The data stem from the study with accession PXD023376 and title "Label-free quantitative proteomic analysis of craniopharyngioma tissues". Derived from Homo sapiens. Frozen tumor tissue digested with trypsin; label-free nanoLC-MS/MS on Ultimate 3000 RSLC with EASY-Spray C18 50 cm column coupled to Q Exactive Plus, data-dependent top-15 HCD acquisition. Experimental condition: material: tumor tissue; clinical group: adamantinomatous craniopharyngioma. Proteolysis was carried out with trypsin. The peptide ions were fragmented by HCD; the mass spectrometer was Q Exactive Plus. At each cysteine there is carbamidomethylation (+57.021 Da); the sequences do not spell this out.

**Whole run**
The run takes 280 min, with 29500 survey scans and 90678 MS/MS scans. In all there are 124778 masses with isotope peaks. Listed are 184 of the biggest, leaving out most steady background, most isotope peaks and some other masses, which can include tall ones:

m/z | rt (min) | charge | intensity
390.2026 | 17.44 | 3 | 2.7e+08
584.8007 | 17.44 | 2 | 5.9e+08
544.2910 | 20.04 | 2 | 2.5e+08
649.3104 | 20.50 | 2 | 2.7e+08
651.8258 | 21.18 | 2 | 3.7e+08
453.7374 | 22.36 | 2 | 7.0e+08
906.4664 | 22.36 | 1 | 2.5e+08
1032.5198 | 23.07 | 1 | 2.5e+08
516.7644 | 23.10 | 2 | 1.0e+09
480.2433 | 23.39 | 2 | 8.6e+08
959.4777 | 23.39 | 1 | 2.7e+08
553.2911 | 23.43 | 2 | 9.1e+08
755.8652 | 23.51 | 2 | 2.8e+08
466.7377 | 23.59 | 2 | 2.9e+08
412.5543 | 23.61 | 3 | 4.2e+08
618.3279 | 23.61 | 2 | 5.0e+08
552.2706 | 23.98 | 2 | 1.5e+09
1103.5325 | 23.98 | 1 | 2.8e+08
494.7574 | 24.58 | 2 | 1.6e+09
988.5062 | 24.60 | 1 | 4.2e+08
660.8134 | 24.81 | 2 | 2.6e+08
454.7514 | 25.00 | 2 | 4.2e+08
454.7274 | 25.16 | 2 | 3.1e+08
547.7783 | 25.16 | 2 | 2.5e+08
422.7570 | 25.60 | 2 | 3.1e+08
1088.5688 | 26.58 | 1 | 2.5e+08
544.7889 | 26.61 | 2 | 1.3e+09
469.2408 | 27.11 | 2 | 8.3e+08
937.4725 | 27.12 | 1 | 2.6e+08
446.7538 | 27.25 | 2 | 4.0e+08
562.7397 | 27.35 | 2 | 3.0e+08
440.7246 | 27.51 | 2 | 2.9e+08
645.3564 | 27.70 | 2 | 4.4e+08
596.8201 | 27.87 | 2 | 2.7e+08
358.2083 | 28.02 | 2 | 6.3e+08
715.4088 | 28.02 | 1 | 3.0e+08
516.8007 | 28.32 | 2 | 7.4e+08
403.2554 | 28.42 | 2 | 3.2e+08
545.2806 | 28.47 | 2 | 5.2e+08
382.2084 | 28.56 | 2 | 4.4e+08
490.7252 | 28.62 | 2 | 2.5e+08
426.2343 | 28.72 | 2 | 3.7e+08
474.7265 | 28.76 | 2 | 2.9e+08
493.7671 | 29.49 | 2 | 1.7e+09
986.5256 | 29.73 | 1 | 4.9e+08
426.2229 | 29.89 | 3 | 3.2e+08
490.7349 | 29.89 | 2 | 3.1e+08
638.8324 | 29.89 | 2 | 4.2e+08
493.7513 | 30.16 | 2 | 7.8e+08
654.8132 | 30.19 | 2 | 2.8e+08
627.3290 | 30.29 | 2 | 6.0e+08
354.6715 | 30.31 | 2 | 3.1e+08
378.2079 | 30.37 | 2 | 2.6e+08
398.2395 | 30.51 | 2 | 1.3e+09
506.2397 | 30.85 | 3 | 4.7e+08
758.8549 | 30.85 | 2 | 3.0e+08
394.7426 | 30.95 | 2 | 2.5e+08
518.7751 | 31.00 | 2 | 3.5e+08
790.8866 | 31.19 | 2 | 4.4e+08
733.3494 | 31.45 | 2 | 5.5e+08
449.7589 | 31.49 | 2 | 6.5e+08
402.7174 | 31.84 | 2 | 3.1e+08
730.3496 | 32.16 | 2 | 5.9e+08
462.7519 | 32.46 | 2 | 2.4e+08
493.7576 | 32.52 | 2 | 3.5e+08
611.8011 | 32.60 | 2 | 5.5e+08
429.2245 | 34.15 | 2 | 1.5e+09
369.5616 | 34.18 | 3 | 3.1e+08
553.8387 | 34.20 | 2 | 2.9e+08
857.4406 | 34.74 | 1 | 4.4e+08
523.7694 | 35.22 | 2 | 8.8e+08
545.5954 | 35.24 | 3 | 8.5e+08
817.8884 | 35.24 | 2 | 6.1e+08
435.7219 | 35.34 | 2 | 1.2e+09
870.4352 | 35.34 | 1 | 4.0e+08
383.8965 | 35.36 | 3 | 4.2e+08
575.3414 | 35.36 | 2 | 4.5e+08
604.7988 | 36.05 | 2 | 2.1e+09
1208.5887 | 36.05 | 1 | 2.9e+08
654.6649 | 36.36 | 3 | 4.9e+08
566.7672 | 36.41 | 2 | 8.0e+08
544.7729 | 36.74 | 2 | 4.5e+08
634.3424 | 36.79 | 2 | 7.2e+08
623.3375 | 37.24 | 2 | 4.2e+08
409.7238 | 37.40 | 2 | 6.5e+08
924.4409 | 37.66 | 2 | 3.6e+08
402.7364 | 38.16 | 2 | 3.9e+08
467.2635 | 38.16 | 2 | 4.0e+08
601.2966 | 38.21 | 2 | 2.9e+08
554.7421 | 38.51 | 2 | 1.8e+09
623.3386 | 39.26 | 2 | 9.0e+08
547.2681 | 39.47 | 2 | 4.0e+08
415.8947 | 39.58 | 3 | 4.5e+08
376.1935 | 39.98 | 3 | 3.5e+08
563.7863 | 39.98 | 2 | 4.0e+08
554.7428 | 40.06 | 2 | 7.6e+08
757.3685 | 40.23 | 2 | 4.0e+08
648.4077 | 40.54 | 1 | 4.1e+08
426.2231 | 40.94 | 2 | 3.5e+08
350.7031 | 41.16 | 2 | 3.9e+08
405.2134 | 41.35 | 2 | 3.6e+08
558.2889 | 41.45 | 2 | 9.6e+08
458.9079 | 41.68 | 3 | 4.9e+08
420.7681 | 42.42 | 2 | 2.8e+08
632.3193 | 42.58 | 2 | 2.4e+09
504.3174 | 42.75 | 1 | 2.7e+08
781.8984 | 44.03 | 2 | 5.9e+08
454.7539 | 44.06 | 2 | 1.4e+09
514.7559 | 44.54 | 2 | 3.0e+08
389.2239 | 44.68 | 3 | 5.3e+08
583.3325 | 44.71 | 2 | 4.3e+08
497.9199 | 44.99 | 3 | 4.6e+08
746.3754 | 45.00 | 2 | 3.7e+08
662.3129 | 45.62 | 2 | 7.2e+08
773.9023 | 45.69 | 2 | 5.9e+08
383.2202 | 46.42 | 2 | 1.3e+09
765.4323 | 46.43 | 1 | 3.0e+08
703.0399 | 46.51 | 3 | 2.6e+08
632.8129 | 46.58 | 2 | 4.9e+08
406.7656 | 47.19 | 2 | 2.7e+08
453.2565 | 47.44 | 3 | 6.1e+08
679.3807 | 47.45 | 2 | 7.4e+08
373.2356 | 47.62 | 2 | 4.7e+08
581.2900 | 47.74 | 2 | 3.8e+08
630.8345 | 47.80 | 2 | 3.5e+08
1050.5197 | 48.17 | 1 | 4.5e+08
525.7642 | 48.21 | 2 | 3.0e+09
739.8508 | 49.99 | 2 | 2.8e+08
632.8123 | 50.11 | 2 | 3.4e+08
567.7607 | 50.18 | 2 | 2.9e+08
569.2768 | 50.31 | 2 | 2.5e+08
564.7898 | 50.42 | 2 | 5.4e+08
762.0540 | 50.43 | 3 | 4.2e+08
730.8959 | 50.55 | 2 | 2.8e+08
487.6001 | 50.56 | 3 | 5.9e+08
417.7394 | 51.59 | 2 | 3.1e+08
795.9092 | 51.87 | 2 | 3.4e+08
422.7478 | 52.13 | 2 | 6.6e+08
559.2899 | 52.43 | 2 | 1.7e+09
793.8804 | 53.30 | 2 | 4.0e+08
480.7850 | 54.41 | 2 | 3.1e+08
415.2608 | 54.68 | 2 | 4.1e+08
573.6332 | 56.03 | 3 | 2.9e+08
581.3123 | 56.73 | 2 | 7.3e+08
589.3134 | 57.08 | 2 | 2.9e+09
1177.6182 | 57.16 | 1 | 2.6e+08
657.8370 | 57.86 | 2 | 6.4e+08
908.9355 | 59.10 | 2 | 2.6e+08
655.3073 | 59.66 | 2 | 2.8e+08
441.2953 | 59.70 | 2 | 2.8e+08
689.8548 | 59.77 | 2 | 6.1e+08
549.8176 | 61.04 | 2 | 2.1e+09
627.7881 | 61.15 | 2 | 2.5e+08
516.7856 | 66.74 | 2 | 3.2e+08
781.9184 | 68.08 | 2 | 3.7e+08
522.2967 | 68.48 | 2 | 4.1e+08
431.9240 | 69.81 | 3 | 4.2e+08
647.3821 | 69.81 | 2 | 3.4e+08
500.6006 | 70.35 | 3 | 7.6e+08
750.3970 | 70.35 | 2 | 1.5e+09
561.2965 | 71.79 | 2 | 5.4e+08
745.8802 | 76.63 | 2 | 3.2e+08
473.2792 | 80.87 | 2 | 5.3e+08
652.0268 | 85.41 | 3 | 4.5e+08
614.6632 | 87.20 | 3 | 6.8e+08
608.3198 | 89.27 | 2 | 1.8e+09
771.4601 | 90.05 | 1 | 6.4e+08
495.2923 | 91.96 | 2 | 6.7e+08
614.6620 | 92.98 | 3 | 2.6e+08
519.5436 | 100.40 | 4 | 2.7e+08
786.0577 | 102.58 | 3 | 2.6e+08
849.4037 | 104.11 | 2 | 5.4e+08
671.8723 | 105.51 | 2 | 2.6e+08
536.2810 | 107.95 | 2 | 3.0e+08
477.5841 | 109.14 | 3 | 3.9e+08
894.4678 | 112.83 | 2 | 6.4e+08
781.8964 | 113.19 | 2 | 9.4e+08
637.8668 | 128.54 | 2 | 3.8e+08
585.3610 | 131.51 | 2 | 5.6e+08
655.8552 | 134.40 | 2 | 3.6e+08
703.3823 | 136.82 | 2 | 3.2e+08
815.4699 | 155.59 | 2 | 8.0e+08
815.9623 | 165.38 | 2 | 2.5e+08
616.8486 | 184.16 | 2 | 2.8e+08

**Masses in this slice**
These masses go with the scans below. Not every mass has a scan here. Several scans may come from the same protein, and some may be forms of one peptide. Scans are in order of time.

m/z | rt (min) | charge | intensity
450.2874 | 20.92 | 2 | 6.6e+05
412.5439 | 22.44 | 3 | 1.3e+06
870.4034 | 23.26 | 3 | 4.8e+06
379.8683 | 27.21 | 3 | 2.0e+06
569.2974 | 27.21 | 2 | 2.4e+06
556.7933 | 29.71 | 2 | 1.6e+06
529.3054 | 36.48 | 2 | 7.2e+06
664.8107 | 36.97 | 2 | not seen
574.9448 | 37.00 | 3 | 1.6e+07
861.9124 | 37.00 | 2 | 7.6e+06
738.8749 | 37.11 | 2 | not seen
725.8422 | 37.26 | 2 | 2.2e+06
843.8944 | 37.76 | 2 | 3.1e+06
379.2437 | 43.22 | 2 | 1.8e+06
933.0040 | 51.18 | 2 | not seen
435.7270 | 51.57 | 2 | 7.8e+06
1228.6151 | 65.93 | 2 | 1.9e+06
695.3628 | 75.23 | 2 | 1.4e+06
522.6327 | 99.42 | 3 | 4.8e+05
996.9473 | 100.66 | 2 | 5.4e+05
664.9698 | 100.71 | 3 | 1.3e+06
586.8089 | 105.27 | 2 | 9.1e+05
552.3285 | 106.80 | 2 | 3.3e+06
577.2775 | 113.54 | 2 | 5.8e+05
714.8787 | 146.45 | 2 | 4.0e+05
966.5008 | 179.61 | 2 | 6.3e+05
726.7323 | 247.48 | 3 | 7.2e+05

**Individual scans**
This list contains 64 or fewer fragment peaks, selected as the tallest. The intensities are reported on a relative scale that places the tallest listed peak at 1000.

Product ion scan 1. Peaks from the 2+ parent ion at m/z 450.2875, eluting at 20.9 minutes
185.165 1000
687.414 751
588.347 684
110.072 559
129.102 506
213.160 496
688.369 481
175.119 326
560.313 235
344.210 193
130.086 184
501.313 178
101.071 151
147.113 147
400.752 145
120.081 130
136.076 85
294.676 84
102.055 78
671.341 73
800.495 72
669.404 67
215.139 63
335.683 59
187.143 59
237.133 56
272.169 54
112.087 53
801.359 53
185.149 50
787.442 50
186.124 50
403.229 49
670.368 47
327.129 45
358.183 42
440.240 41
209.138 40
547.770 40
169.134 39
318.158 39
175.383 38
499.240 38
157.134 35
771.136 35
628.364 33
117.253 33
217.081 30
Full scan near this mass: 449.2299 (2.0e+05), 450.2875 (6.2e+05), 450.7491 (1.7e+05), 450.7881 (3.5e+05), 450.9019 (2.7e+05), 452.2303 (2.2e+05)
Plausible peptides:
- VLVSTKPR	very strong
Fragment matches: 185.165 a2+; 687.414 y6+; 588.347 y5+; 213.160 b2+; 175.119 y1+; 344.210 y6++; 501.313 y4+; 400.752 y7++; 294.676 y5++; 800.495 y7+; 669.404 y6-H2O+; 272.169 y2+; 112.087 R-NH3 immonium

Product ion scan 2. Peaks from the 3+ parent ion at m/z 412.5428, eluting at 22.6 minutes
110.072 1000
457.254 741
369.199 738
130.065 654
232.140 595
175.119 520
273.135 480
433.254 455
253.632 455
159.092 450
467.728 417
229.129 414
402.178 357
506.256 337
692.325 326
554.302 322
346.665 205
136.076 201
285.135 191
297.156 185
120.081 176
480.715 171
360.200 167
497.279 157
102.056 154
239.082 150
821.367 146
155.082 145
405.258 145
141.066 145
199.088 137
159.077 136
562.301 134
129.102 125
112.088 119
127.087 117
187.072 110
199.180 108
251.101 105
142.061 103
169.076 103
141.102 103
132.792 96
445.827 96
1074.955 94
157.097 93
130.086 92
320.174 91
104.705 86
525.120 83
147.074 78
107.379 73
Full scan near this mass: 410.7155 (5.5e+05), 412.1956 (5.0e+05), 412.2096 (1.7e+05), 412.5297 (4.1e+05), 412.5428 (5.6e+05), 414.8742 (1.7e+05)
Plausible peptides: no reliable match

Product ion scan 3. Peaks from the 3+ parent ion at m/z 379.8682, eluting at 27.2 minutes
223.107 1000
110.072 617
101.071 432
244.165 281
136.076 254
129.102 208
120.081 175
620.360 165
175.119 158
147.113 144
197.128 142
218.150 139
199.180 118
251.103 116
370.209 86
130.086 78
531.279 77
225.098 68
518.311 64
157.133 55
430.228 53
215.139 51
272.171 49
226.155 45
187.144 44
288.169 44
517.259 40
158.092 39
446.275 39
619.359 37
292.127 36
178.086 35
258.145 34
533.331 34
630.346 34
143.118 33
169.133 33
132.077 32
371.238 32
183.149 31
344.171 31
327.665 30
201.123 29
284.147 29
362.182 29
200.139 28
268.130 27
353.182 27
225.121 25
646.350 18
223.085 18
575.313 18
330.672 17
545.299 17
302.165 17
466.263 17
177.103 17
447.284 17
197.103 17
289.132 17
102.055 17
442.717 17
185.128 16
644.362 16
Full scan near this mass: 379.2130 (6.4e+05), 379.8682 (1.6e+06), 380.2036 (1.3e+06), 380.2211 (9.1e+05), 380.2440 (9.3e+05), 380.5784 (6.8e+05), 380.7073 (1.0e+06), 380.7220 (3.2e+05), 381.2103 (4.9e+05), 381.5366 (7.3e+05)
Plausible peptides:
- QLEIHSPDAK	very strong
Fragment matches: 110.072 H immonium; 101.071 a1+; 129.102 y1-H2O+; 147.113 y1+; 218.150 y2+; 130.086 y1-NH3+; 430.228 y4+; 517.259 y5+; 327.665 y6++; 201.123 y2-NH3+; 200.139 y2-H2O+; 353.182 b3-H2O+; 225.121 b2-NH3+; 302.165 b5-H2O++; 466.263 b4-H2O+; 102.055 E immonium

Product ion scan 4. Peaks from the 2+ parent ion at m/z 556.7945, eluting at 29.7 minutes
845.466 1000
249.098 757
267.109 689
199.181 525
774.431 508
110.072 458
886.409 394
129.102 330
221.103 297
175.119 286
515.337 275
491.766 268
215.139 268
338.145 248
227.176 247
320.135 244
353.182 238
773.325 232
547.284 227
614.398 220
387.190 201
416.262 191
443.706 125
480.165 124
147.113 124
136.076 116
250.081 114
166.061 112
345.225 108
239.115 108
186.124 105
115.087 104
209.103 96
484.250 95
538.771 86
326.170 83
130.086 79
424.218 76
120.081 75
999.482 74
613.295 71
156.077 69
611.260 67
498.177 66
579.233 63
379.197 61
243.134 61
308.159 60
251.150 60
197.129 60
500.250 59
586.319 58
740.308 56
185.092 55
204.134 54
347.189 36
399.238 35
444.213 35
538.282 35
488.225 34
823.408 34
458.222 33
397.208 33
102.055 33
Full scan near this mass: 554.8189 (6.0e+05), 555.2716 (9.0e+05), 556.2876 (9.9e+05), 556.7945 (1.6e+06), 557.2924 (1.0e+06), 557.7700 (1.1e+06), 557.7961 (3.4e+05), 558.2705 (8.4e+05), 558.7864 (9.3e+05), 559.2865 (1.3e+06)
Plausible peptides:
- LLLCEHAEK	very strong
Fragment matches: 199.181 a2+; 110.072 H immonium; 886.409 y7+; 129.102 y1-H2O+; 227.176 b2+; 773.325 y6+; 443.706 y7++; 147.113 y1+; 484.250 y4+; 130.086 y1-NH3+; 999.482 y8+; 613.295 y5+; 500.250 y8++; 347.189 y3+; 102.055 E immonium
Likely also present: EHACVVAGLR (2+), giving 175.119 y1+; 267.109 b2+; 338.145 b3+; 345.225 y3+; 416.262 y4+; 498.177 b4+; 614.398 y6+; 774.431 y7+; 845.466 y8+

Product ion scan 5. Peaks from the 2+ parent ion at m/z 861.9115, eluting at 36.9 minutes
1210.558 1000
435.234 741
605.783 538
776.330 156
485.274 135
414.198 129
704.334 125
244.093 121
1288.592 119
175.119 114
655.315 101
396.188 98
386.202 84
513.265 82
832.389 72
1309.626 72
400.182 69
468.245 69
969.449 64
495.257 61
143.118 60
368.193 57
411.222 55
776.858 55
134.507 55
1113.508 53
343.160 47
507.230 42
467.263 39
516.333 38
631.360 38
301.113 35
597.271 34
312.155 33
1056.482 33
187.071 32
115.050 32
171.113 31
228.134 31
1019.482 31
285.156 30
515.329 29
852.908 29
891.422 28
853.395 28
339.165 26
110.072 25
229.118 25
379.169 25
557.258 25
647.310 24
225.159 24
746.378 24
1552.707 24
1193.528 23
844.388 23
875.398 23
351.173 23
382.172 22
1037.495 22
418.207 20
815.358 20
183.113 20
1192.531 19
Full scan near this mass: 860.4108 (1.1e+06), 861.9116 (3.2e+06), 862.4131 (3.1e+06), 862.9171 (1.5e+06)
Plausible peptides:
- GLGGEVPGSHQGPDPYR	very strong
Fragment matches: 1210.558 y11+; 435.234 y3+; 605.783 y11++; 485.274 a6+; 414.198 b5+; 704.334 y6+; 244.093 internal-GGE; 1288.592 b14+; 175.119 y1+; 655.315 y12++; 396.188 b5-H2O+; 386.202 a5+; 513.265 b6+; 832.389 y7+; 1309.626 y12+; 969.449 y8+; 495.257 b6-H2O+; 143.118 a2+; 776.858 y15++; 1113.508 y10+; 343.160 internal-GGEV; 507.230 internal-PGSHQ; 597.271 y11-NH3++; 1056.482 y9+; 187.071 internal-GE; 115.050 internal-GG; 171.113 b2+; 228.134 b3+; 1019.482 b11+; 285.156 b4+; 852.908 prec-H2O++; 891.422 b10+; 853.395 prec-NH3++; 110.072 H immonium; 229.118 internal-EV; 379.169 internal-PGSH; 557.258 y10++; 647.310 y5+; 1552.707 y15+; 1193.528 y11-NH3+; 418.207 y3-NH3+; 815.358 y7-NH3+

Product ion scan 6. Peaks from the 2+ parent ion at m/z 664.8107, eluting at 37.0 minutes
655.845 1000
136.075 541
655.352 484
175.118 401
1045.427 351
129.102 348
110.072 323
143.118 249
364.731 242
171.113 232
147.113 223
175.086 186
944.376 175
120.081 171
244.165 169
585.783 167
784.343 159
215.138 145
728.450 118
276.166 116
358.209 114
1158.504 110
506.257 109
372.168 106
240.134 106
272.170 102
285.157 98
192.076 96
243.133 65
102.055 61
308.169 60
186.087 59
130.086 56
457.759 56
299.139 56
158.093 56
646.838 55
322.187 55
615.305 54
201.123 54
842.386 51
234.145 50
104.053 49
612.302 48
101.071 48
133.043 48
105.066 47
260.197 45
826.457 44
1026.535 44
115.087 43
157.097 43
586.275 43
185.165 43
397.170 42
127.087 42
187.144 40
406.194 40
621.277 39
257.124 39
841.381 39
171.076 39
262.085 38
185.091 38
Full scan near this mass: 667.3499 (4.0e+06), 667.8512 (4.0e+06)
Plausible peptides:
- AVITCYDTETR	very strong
Fragment matches: 136.075 Y immonium; 175.118 y1+; 1045.427 y8+; 143.118 a2+; 171.113 b2+; 944.376 y7+; 784.343 y6+; 276.166 y2+; 1158.504 y9+; 506.257 y4+; 102.055 E immonium; 158.093 y1-NH3+; 133.043 C(cam) immonium; 621.277 y5+

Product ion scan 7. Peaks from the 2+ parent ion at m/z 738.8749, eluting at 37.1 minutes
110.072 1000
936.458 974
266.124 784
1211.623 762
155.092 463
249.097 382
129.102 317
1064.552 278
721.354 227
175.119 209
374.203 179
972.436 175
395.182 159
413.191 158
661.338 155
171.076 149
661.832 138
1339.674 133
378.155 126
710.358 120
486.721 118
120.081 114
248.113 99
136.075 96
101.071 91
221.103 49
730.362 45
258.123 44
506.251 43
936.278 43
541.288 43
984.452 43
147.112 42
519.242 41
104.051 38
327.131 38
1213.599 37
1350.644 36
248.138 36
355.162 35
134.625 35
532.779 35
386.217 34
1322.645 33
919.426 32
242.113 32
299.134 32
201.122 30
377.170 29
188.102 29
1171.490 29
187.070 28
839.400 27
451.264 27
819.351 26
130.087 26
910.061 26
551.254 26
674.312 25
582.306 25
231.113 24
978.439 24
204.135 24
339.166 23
Plausible peptides:
- HQFKPEQMLYR	very strong
Fragment matches: 110.072 H immonium; 936.458 y7+; 266.124 b2+; 1211.623 y9+; 249.097 b2-NH3+; 1064.552 y8+; 175.119 y1+; 395.182 b3-H2O+; 413.191 b3+; 661.338 y10-H2O++; 661.832 y10-NH3++; 1339.674 y10+; 710.358 y5+; 120.081 F immonium; 248.113 b2-H2O+; 136.075 Y immonium; 101.071 Q immonium; 730.362 prec-NH3++; 541.288 b4+; 104.051 M immonium; 355.162 internal-PEQ; 532.779 y8++; 1322.645 y10-NH3+; 919.426 y7-NH3+; 839.400 y6+; 451.264 y3+; 582.306 y4+

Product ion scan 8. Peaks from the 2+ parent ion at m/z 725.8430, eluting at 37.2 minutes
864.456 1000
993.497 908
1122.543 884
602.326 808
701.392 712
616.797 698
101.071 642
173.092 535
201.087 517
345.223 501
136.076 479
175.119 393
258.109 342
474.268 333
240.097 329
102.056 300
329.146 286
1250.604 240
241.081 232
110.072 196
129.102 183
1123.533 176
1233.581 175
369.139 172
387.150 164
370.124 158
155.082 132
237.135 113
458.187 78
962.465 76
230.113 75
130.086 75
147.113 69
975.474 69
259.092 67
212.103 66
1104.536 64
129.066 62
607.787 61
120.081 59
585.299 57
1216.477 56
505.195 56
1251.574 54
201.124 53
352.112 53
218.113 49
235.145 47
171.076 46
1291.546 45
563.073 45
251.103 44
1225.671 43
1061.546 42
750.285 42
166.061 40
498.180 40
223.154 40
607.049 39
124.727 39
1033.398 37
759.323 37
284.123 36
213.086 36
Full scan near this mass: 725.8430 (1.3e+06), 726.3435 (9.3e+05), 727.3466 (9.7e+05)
Plausible peptides:
- AEQEEYVQEGIR	very strong
Fragment matches: 864.456 y7+; 993.497 y8+; 1122.543 y9+; 602.326 y5+; 701.392 y6+; 616.797 y10-H2O++; 101.071 Q immonium; 173.092 a2+; 201.087 b2+; 345.223 y3+; 136.076 Y immonium; 175.119 y1+; 258.109 internal-EQ; 474.268 y4+; 240.097 internal-EQ-H2O; 102.056 E immonium; 329.146 b3+; 1250.604 y10+; 241.081 internal-EE-H2O; 1233.581 y10-NH3+; 369.139 internal-EQE-H2O; 387.150 internal-EQE; 458.187 b4+; 230.113 internal-EQ-CO; 259.092 internal-EE; 1104.536 y9-H2O+; 585.299 y5-NH3+

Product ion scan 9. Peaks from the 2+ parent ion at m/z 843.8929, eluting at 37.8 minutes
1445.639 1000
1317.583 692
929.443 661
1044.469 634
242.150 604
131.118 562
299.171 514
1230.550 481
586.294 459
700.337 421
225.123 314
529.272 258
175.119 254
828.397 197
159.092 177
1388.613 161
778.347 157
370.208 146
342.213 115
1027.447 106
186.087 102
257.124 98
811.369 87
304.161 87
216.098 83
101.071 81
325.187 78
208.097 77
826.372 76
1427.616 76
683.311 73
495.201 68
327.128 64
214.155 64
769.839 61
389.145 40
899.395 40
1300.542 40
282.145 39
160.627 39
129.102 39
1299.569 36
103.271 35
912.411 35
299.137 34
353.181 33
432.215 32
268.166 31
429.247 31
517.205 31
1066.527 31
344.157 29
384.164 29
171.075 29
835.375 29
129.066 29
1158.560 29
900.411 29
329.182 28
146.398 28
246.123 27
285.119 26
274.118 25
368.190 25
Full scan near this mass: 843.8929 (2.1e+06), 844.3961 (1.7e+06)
Plausible peptides:
- LQGASWDTQNGPQER	very strong
Fragment matches: 1445.639 y13+; 1317.583 y11+; 929.443 y8+; 1044.469 y9+; 242.150 b2+; 299.171 b3+; 1230.550 y10+; 586.294 y5+; 700.337 y6+; 225.123 b2-NH3+; 529.272 y4+; 175.119 y1+; 828.397 y7+; 159.092 W immonium; 1388.613 y12+; 778.347 y14-H2O++; 370.208 b4+; 342.213 a4+; 1027.447 y9-NH3+; 186.087 internal-QG; 257.124 internal-QGA; 811.369 y7-NH3+; 304.161 y2+; 216.098 internal-GAS; 101.071 Q immonium; 1427.616 y13-H2O+; 683.311 y6-NH3+; 214.155 a2+; 389.145 internal-SWD; 282.145 b3-NH3+; 1299.569 y11-H2O+; 912.411 y8-NH3+; 353.181 b4-NH3+; 432.215 y3+; 344.157 internal-TQN; 835.375 prec-NH3++; 129.066 internal-GA; 246.123 internal-SW-CO; 274.118 internal-SW

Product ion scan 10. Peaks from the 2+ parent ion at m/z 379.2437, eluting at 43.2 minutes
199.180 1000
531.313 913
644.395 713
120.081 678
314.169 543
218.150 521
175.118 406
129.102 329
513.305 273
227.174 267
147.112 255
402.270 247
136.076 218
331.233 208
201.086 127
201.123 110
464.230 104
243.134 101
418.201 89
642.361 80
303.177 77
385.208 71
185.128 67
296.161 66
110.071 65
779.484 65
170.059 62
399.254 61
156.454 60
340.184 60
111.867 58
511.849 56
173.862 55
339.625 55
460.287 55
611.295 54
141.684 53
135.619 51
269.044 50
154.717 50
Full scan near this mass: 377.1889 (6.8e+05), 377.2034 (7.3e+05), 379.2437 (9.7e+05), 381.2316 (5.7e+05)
Plausible peptides:
- ILEALAK	very strong
Fragment matches: 199.180 a2+; 531.313 y5+; 644.395 y6+; 314.169 internal-LEA; 218.150 y2+; 129.102 y1-H2O+; 513.305 y5-H2O+; 227.174 b2+; 147.112 y1+; 402.270 y4+; 331.233 y3+; 201.086 internal-EA; 201.123 y2-NH3+; 243.134 internal-LE; 385.208 internal-EALA; 185.128 internal-AL; 296.161 internal-LEA-H2O

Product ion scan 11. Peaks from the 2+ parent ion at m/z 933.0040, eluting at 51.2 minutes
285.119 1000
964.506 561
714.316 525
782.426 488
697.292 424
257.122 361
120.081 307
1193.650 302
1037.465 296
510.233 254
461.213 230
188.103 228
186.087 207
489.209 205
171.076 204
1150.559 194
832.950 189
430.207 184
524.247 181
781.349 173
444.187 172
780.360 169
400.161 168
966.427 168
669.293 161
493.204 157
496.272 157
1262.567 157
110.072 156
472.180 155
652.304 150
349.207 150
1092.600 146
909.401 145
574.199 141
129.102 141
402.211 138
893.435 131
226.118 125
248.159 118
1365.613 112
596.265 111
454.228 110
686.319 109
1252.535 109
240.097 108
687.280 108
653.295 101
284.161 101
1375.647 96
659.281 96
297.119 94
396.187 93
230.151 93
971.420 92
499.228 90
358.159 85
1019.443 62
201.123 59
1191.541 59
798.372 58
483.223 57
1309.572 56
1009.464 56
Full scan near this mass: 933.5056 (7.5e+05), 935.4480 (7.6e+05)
Plausible peptides:
- LSTPSSVTKPANSVFTTK	strong
Fragment matches: 964.506 y9+; 782.426 y15++; 120.081 F immonium; 1193.650 y11+; 832.950 y16++; 496.272 y4+; 349.207 y3+; 1092.600 y10+; 129.102 y1-H2O+; 248.159 y2+; 284.161 b3-H2O+; 230.151 y2-H2O+; 201.123 b2+

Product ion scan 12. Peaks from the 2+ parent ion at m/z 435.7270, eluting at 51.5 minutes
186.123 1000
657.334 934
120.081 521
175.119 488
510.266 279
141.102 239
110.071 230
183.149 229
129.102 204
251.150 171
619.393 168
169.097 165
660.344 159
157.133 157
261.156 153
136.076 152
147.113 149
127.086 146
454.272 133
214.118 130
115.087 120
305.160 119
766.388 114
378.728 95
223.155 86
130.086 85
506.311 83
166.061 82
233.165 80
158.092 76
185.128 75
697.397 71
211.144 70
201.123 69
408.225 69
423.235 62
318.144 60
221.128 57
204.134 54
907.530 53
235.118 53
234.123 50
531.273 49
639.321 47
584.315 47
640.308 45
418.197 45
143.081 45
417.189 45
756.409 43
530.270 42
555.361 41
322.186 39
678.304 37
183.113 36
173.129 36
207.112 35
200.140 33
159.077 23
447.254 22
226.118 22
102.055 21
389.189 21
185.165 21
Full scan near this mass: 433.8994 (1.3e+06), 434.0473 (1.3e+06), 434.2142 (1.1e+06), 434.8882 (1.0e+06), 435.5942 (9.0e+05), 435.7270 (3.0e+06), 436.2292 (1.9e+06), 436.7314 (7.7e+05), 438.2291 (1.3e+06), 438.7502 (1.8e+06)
Plausible peptides:
- NVFSTFR	very strong
Fragment matches: 186.123 a2+; 657.334 y5+; 120.081 F immonium; 175.119 y1+; 510.266 y4+; 214.118 b2+; 305.160 y2-NH3+; 158.092 y1-NH3+; 423.235 y3+; 639.321 y5-H2O+; 640.308 y5-NH3+; 756.409 y6+; 322.186 y2+
Likely also present: AAIAAPILHVNSK (3+), giving 143.081 b2+; 147.113 y1+; 447.254 y4+; 584.315 y5+; 697.397 y6+; 907.530 y8+

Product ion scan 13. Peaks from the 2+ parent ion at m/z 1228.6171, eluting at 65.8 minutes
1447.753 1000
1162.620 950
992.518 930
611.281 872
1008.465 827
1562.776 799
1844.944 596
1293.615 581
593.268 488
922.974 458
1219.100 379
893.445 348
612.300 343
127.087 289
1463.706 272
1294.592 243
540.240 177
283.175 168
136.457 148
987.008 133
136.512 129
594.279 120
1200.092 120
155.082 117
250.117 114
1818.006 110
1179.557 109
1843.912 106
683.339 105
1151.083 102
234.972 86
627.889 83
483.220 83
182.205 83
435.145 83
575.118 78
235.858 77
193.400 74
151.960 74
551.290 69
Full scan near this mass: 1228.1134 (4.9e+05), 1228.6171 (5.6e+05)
Plausible peptides: no reliable match

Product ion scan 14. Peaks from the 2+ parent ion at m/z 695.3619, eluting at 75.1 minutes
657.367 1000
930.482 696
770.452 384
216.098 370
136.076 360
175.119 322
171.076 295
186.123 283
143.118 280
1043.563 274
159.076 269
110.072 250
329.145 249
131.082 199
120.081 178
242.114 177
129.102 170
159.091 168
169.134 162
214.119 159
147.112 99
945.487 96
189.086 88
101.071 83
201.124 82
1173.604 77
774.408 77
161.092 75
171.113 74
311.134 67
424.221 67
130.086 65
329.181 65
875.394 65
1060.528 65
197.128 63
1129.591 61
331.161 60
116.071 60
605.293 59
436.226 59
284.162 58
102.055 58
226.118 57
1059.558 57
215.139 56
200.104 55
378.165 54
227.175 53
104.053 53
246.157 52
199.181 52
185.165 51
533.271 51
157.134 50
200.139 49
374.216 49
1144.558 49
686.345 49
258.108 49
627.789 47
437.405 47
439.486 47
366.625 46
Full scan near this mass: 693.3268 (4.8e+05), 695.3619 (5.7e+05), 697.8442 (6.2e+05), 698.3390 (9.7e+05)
Plausible peptides:
- SASTLCLPSVGAAR	very strong
Fragment matches: 657.367 y7+; 930.482 y9+; 770.452 y8+; 175.119 y1+; 171.076 internal-ST-H2O; 1043.563 y10+; 159.076 b2+; 329.145 b4-H2O+; 131.082 a2+; 189.086 internal-ST; 161.092 internal-ST-CO; 197.128 internal-TL-H2O; 284.162 internal-PSV; 215.139 internal-TL; 200.104 internal-GAA; 246.157 y2+; 374.216 y4+; 1144.558 b12+

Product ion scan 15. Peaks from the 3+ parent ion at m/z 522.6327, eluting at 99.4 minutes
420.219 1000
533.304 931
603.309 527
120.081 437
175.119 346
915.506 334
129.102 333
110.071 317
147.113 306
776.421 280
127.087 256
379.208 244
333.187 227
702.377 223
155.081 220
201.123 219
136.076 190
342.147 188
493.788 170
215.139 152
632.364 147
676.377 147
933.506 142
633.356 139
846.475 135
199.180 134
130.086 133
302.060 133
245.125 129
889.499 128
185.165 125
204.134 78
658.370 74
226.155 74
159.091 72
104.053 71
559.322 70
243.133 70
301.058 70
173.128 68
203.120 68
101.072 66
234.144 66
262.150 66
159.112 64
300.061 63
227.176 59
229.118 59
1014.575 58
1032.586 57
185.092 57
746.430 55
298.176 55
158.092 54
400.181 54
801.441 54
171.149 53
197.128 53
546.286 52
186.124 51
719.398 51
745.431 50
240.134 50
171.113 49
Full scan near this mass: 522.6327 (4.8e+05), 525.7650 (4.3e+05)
Plausible peptides:
- AGIHPLSLGSVLSASR selected as M+1	very strong
Fragment matches: 420.219 y4+; 533.304 y5+; 175.119 y1+; 915.506 b10-H2O+; 110.071 H immonium; 776.421 y8+; 379.208 b4+; 333.187 y3+; 702.377 y7-NH3+; 201.123 internal-LS; 632.364 y6+; 676.377 b7+; 933.506 b10+; 846.475 b9+; 245.125 y2-NH3+; 889.499 y9+; 658.370 b7-H2O+; 173.128 internal-LS-CO; 101.072 a2+; 262.150 y2+; 1014.575 b11-H2O+; 1032.586 b11+; 298.176 internal-PLS; 158.092 y1-NH3+; 719.398 y7+; 171.113 internal-GI

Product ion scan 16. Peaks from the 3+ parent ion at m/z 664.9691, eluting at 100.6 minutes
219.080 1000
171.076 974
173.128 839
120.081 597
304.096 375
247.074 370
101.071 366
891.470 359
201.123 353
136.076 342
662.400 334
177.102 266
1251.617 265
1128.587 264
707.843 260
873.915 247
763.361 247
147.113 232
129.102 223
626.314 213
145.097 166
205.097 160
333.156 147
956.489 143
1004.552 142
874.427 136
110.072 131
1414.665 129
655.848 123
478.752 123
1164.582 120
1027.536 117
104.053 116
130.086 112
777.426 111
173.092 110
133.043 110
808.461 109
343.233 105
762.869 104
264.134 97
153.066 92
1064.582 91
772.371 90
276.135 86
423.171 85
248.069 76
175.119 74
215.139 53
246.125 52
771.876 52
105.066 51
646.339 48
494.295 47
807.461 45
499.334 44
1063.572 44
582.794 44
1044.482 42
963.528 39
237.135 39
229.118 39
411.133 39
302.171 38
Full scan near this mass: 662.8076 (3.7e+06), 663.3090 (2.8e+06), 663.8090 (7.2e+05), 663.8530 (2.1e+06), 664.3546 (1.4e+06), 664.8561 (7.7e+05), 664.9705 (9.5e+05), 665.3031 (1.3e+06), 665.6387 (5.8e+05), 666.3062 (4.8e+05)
Plausible peptides:
- DMGFQYSCINDYRPVK	very strong
Fragment matches: 219.080 a2+; 120.081 F immonium; 304.096 b3+; 247.074 b2+; 101.071 Q immonium; 891.470 y7+; 136.076 Y immonium; 662.400 y5+; 177.102 internal-GF-CO; 1251.617 y10+; 707.843 y11++; 873.915 y14++; 763.361 y12-NH3++; 147.113 y1+; 129.102 y1-H2O+; 626.314 y10++; 205.097 internal-GF; 333.156 internal-GFQ; 1004.552 y8+; 1414.665 y11+; 1164.582 y9+; 104.053 M immonium; 130.086 y1-NH3+; 777.426 y6+; 133.043 C(cam) immonium; 343.233 y3+; 762.869 y12-H2O++; 772.371 y12++ isotope; 276.135 internal-FQ; 248.069 internal-SC; 771.876 y12++; 499.334 y4+; 582.794 y9++; 411.133 internal-YSC

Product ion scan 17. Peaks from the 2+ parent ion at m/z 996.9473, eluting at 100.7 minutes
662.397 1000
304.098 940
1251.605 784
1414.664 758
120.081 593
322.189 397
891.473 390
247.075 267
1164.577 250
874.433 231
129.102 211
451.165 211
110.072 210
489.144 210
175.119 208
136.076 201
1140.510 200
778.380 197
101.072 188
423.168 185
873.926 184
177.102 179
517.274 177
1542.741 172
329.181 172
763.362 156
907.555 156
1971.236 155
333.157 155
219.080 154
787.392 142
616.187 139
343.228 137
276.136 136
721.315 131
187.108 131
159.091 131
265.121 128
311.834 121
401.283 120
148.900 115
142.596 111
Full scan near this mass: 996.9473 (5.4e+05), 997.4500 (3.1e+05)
The same neutral mass as scan 16, at another charge and at about the same time. Recurring here: scan 16's b3+, y3+, y5+, y7+, y9+, y10+, y11+ and y14++.
Plausible peptides:
- DMGFQYSCINDYRPVK	very strong
Fragment matches: 662.397 y5+; 304.098 b3+; 1251.605 y10+; 1414.664 y11+; 120.081 F immonium; 891.473 y7+; 247.075 b2+; 1164.577 y9+; 874.433 y7-NH3+; 129.102 y1-H2O+; 451.165 b4+; 136.076 Y immonium; 101.072 Q immonium; 423.168 a4+; 873.926 y14++; 1542.741 y12+; 763.362 y12-NH3++; 333.157 internal-GFQ; 219.080 a2+; 343.228 y3+; 276.136 internal-FQ

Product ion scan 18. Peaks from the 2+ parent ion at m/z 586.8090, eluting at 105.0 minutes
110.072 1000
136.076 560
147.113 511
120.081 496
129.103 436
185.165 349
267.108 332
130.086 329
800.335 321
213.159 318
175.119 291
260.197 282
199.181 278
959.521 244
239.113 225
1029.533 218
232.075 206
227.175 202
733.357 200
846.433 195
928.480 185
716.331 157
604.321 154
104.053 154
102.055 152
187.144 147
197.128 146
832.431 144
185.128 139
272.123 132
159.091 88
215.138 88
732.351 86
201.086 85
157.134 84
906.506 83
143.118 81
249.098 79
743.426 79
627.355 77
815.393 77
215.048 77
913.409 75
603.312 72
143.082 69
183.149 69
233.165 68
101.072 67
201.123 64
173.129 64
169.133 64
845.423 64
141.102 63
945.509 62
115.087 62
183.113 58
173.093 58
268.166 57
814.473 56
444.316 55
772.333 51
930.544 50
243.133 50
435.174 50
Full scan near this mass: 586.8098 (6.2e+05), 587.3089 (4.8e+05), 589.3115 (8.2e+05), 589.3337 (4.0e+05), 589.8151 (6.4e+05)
Plausible peptides:
- HEWFEAILK	very strong
Fragment matches: 110.072 H immonium; 147.113 y1+; 120.081 F immonium; 129.103 y1-H2O+; 267.108 b2+; 130.086 y1-NH3+; 800.335 b6+; 260.197 y2+; 239.113 a2+; 102.055 E immonium; 159.091 W immonium; 906.506 y7+; 249.098 b2-H2O+; 444.316 y4+; 435.174 b3-H2O+

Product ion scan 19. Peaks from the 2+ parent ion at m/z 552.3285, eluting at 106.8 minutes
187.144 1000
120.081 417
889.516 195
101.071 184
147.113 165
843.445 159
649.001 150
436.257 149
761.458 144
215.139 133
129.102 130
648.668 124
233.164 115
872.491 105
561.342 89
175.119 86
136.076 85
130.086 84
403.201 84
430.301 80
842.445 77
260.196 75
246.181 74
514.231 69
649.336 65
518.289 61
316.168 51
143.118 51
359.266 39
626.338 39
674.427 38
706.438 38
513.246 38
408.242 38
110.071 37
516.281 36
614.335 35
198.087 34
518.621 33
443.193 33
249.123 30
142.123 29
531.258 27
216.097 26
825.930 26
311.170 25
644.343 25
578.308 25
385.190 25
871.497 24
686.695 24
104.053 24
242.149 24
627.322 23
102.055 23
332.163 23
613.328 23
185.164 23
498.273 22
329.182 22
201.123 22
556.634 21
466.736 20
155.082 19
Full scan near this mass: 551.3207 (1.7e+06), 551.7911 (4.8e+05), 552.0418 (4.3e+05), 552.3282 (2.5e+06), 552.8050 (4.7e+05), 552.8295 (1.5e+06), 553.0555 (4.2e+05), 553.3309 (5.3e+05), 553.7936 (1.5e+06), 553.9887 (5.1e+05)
Plausible peptides:
- TIQSIMAIVK	very strong
Fragment matches: 187.144 a2+; 889.516 y8+; 101.071 Q immonium; 147.113 y1+; 436.257 y8-H2O++; 761.458 y7+; 215.139 b2+; 129.102 y1-H2O+; 872.491 y8-NH3+; 561.342 y5+; 130.086 y1-NH3+; 403.201 internal-SIMA; 430.301 y4+; 246.181 y2+; 316.168 internal-IMA; 359.266 y3+; 674.427 y6+; 198.087 internal-QS-H2O; 216.097 internal-QS; 311.170 internal-IQS-H2O; 104.053 M immonium; 242.149 internal-IQ; 332.163 internal-SIM; 329.182 internal-IQS; 201.123 internal-SI

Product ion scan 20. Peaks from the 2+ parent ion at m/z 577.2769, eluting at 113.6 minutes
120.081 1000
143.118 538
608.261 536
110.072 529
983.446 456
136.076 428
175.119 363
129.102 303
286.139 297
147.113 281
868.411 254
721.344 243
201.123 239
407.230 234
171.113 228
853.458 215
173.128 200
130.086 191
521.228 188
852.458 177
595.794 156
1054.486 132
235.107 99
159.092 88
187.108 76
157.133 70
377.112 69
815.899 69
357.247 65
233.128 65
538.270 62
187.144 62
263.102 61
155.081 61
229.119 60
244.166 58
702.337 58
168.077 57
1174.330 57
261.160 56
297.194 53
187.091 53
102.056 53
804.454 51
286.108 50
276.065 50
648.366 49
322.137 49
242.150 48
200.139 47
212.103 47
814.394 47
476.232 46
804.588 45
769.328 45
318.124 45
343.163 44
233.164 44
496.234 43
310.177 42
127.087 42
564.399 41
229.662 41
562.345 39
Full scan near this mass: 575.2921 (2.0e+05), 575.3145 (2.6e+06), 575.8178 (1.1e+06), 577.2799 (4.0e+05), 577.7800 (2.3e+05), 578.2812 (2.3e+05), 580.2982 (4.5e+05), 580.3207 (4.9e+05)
Plausible peptides:
- VADFLSWCR	very strong
Fragment matches: 120.081 F immonium; 143.118 a2+; 608.261 y4+; 983.446 y7+; 175.119 y1+; 286.139 b3+; 868.411 y6+; 721.344 y5+; 201.123 internal-LS; 171.113 b2+; 173.128 internal-LS-CO; 521.228 y3+; 1054.486 y8+; 235.107 internal-DF-CO; 159.092 W immonium; 263.102 internal-DF; 261.160 internal-FL; 318.124 y2-NH3+; 233.164 internal-FL-CO

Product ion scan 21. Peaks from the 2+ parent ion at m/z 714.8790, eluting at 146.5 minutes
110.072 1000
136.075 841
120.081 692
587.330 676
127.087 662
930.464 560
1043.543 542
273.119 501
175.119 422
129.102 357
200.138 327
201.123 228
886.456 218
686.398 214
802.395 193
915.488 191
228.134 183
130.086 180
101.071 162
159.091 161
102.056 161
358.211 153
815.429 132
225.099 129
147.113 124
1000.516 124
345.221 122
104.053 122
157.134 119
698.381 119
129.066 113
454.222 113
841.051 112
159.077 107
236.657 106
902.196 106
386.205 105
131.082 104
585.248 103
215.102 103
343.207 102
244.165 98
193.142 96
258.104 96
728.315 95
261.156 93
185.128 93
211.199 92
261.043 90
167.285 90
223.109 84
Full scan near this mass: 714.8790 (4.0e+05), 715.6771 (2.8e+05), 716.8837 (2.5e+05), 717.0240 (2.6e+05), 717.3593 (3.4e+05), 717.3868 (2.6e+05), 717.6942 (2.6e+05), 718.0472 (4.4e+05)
Plausible peptides:
- SANILDEVPFPAR	very strong
Fragment matches: 120.081 F immonium; 587.330 y5+; 930.464 y8+; 1043.543 y9+; 273.119 b3+; 175.119 y1+; 686.398 y6+; 102.056 E immonium; 815.429 y7+; 159.077 b2+; 386.205 b4+; 131.082 a2+; 343.207 y3+

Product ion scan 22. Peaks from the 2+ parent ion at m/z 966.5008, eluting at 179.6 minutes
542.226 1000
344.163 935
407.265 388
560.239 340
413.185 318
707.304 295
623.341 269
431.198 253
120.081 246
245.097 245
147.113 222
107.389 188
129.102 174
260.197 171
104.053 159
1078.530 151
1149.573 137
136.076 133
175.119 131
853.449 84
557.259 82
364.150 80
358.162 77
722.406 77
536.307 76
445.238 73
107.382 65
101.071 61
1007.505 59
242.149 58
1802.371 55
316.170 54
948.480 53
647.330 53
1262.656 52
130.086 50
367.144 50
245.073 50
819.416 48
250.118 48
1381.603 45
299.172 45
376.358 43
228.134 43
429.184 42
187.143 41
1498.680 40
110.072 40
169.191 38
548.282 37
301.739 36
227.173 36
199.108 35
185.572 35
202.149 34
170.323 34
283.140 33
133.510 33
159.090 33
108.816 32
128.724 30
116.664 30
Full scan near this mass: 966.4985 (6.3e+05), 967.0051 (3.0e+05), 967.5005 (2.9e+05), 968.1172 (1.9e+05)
Plausible peptides:
- DELQALLAATSTAGSQDIK	strong
Fragment matches: 147.113 y1+; 129.102 y1-H2O+; 260.197 y2+; 1078.530 y11+; 1149.573 y12+; 557.259 b5+; 358.162 b3+; 101.071 Q immonium; 1007.505 y10+; 647.330 y6+; 1262.656 y13+; 130.086 y1-NH3+; 245.073 b2+; 819.416 y8+

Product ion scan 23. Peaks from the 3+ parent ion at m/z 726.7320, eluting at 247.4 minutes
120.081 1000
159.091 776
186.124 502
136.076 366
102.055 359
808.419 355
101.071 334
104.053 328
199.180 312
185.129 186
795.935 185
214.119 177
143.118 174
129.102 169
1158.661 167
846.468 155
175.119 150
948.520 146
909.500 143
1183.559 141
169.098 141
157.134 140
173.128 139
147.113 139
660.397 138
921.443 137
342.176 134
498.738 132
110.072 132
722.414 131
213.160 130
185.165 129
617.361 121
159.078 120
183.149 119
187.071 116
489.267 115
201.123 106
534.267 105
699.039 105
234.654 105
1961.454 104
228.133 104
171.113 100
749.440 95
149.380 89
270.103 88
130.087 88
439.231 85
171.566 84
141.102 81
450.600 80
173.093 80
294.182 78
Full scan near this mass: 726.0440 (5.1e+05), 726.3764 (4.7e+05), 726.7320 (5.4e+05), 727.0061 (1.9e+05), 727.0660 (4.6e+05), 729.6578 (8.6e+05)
Plausible peptides:
- NVQFVFDAVTDVIIKN(deam)NLK	weak
- NVQFVFDAVTDVIIKNN(deam)LK	weak
Too few site-determining ions to place the modification firmly.
Fragment matches (best match): 120.081 F immonium; 186.124 a2+; 101.071 Q immonium; 795.935 y14++; 214.119 b2+; 129.102 y1-H2O+; 1158.661 y10+; 147.113 y1+; 921.443 b8+; 342.176 b3+; 722.414 y13++; 617.361 y5+; 489.267 y4+; 130.087 y1-NH3+

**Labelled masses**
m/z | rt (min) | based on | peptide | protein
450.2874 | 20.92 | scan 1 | VLVSTKPR | PREX2
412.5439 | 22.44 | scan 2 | unknown | -
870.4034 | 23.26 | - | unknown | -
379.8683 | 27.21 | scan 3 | QLEIHSPDAK | SNTB1
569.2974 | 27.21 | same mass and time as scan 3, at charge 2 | QLEIHSPDAK | SNTB1
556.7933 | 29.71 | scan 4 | LLLCEHAEK | NUP133
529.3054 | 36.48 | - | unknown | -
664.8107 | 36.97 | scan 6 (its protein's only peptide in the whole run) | AVITCYDTETR | KLHL11 (rests on one peptide)
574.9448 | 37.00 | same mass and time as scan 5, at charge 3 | GLGGEVPGSHQGPDPYR | TMEM205
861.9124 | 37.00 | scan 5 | GLGGEVPGSHQGPDPYR | TMEM205
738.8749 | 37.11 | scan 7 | HQFKPEQMLYR | PREX2
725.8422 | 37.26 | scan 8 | AEQEEYVQEGIR | MYO1F (or a close relative)
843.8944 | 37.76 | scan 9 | LQGASWDTQNGPQER | MLC1
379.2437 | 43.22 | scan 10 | ILEALAK | PREX2
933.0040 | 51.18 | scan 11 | LSTPSSVTKPANSVFTTK | ZC3HAV1
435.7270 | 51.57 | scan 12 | NVFSTFR | ATL3
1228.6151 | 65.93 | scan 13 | unknown | -
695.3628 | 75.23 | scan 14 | SASTLCLPSVGAAR | RHPN2 (or a close relative)
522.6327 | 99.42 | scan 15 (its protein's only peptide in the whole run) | AGIHPLSLGSVLSASR selected as M+1 | NEIL2 (rests on one peptide)
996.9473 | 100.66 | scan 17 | DMGFQYSCINDYRPVK | BST1
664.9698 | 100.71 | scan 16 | DMGFQYSCINDYRPVK | BST1
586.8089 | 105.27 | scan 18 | HEWFEAILK | PREX2
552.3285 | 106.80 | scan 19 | TIQSIMAIVK | GNAI2
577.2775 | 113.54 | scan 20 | VADFLSWCR | BST1
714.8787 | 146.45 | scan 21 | SANILDEVPFPAR | MLC1
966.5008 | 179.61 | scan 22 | DELQALLAATSTAGSQDIK | SNTA1
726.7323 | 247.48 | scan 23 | NVQFVFDAVTDVIIKN(deam)NLK (site uncertain) | GNAI2 (or a close relative)

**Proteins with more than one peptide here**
- Scans 1, 7, 10 and 18: 4 peptides of Phosphatidylinositol 3,4,5-trisphosphate-dependent Rac exchanger 2 protein (PREX2, Q70Z35). These scans cover residues 350-358, 451-461, 668-675 and 852-858 of its 1606 residues.
- Scans 9 and 21: 2 peptides of Membrane protein MLC1 (MLC1, Q15049). These scans cover residues 181-193 and 335-349 of its 377 residues.
- Scans 16, 17 and 20: 2 peptides of ADP-ribosyl cyclase/cyclic ADP-ribose hydrolase 2 (BST1, Q10588). These scans cover residues 137-145 and 252-267 of its 318 residues.
- Scans 19 and 23: 2 peptides of Guanine nucleotide-binding protein G(i) subunit alpha-2 (GNAI2, P04899). These scans cover residues 77-86 and 332-350 of its 355 residues. 1 of the peptides could also come from a close relative.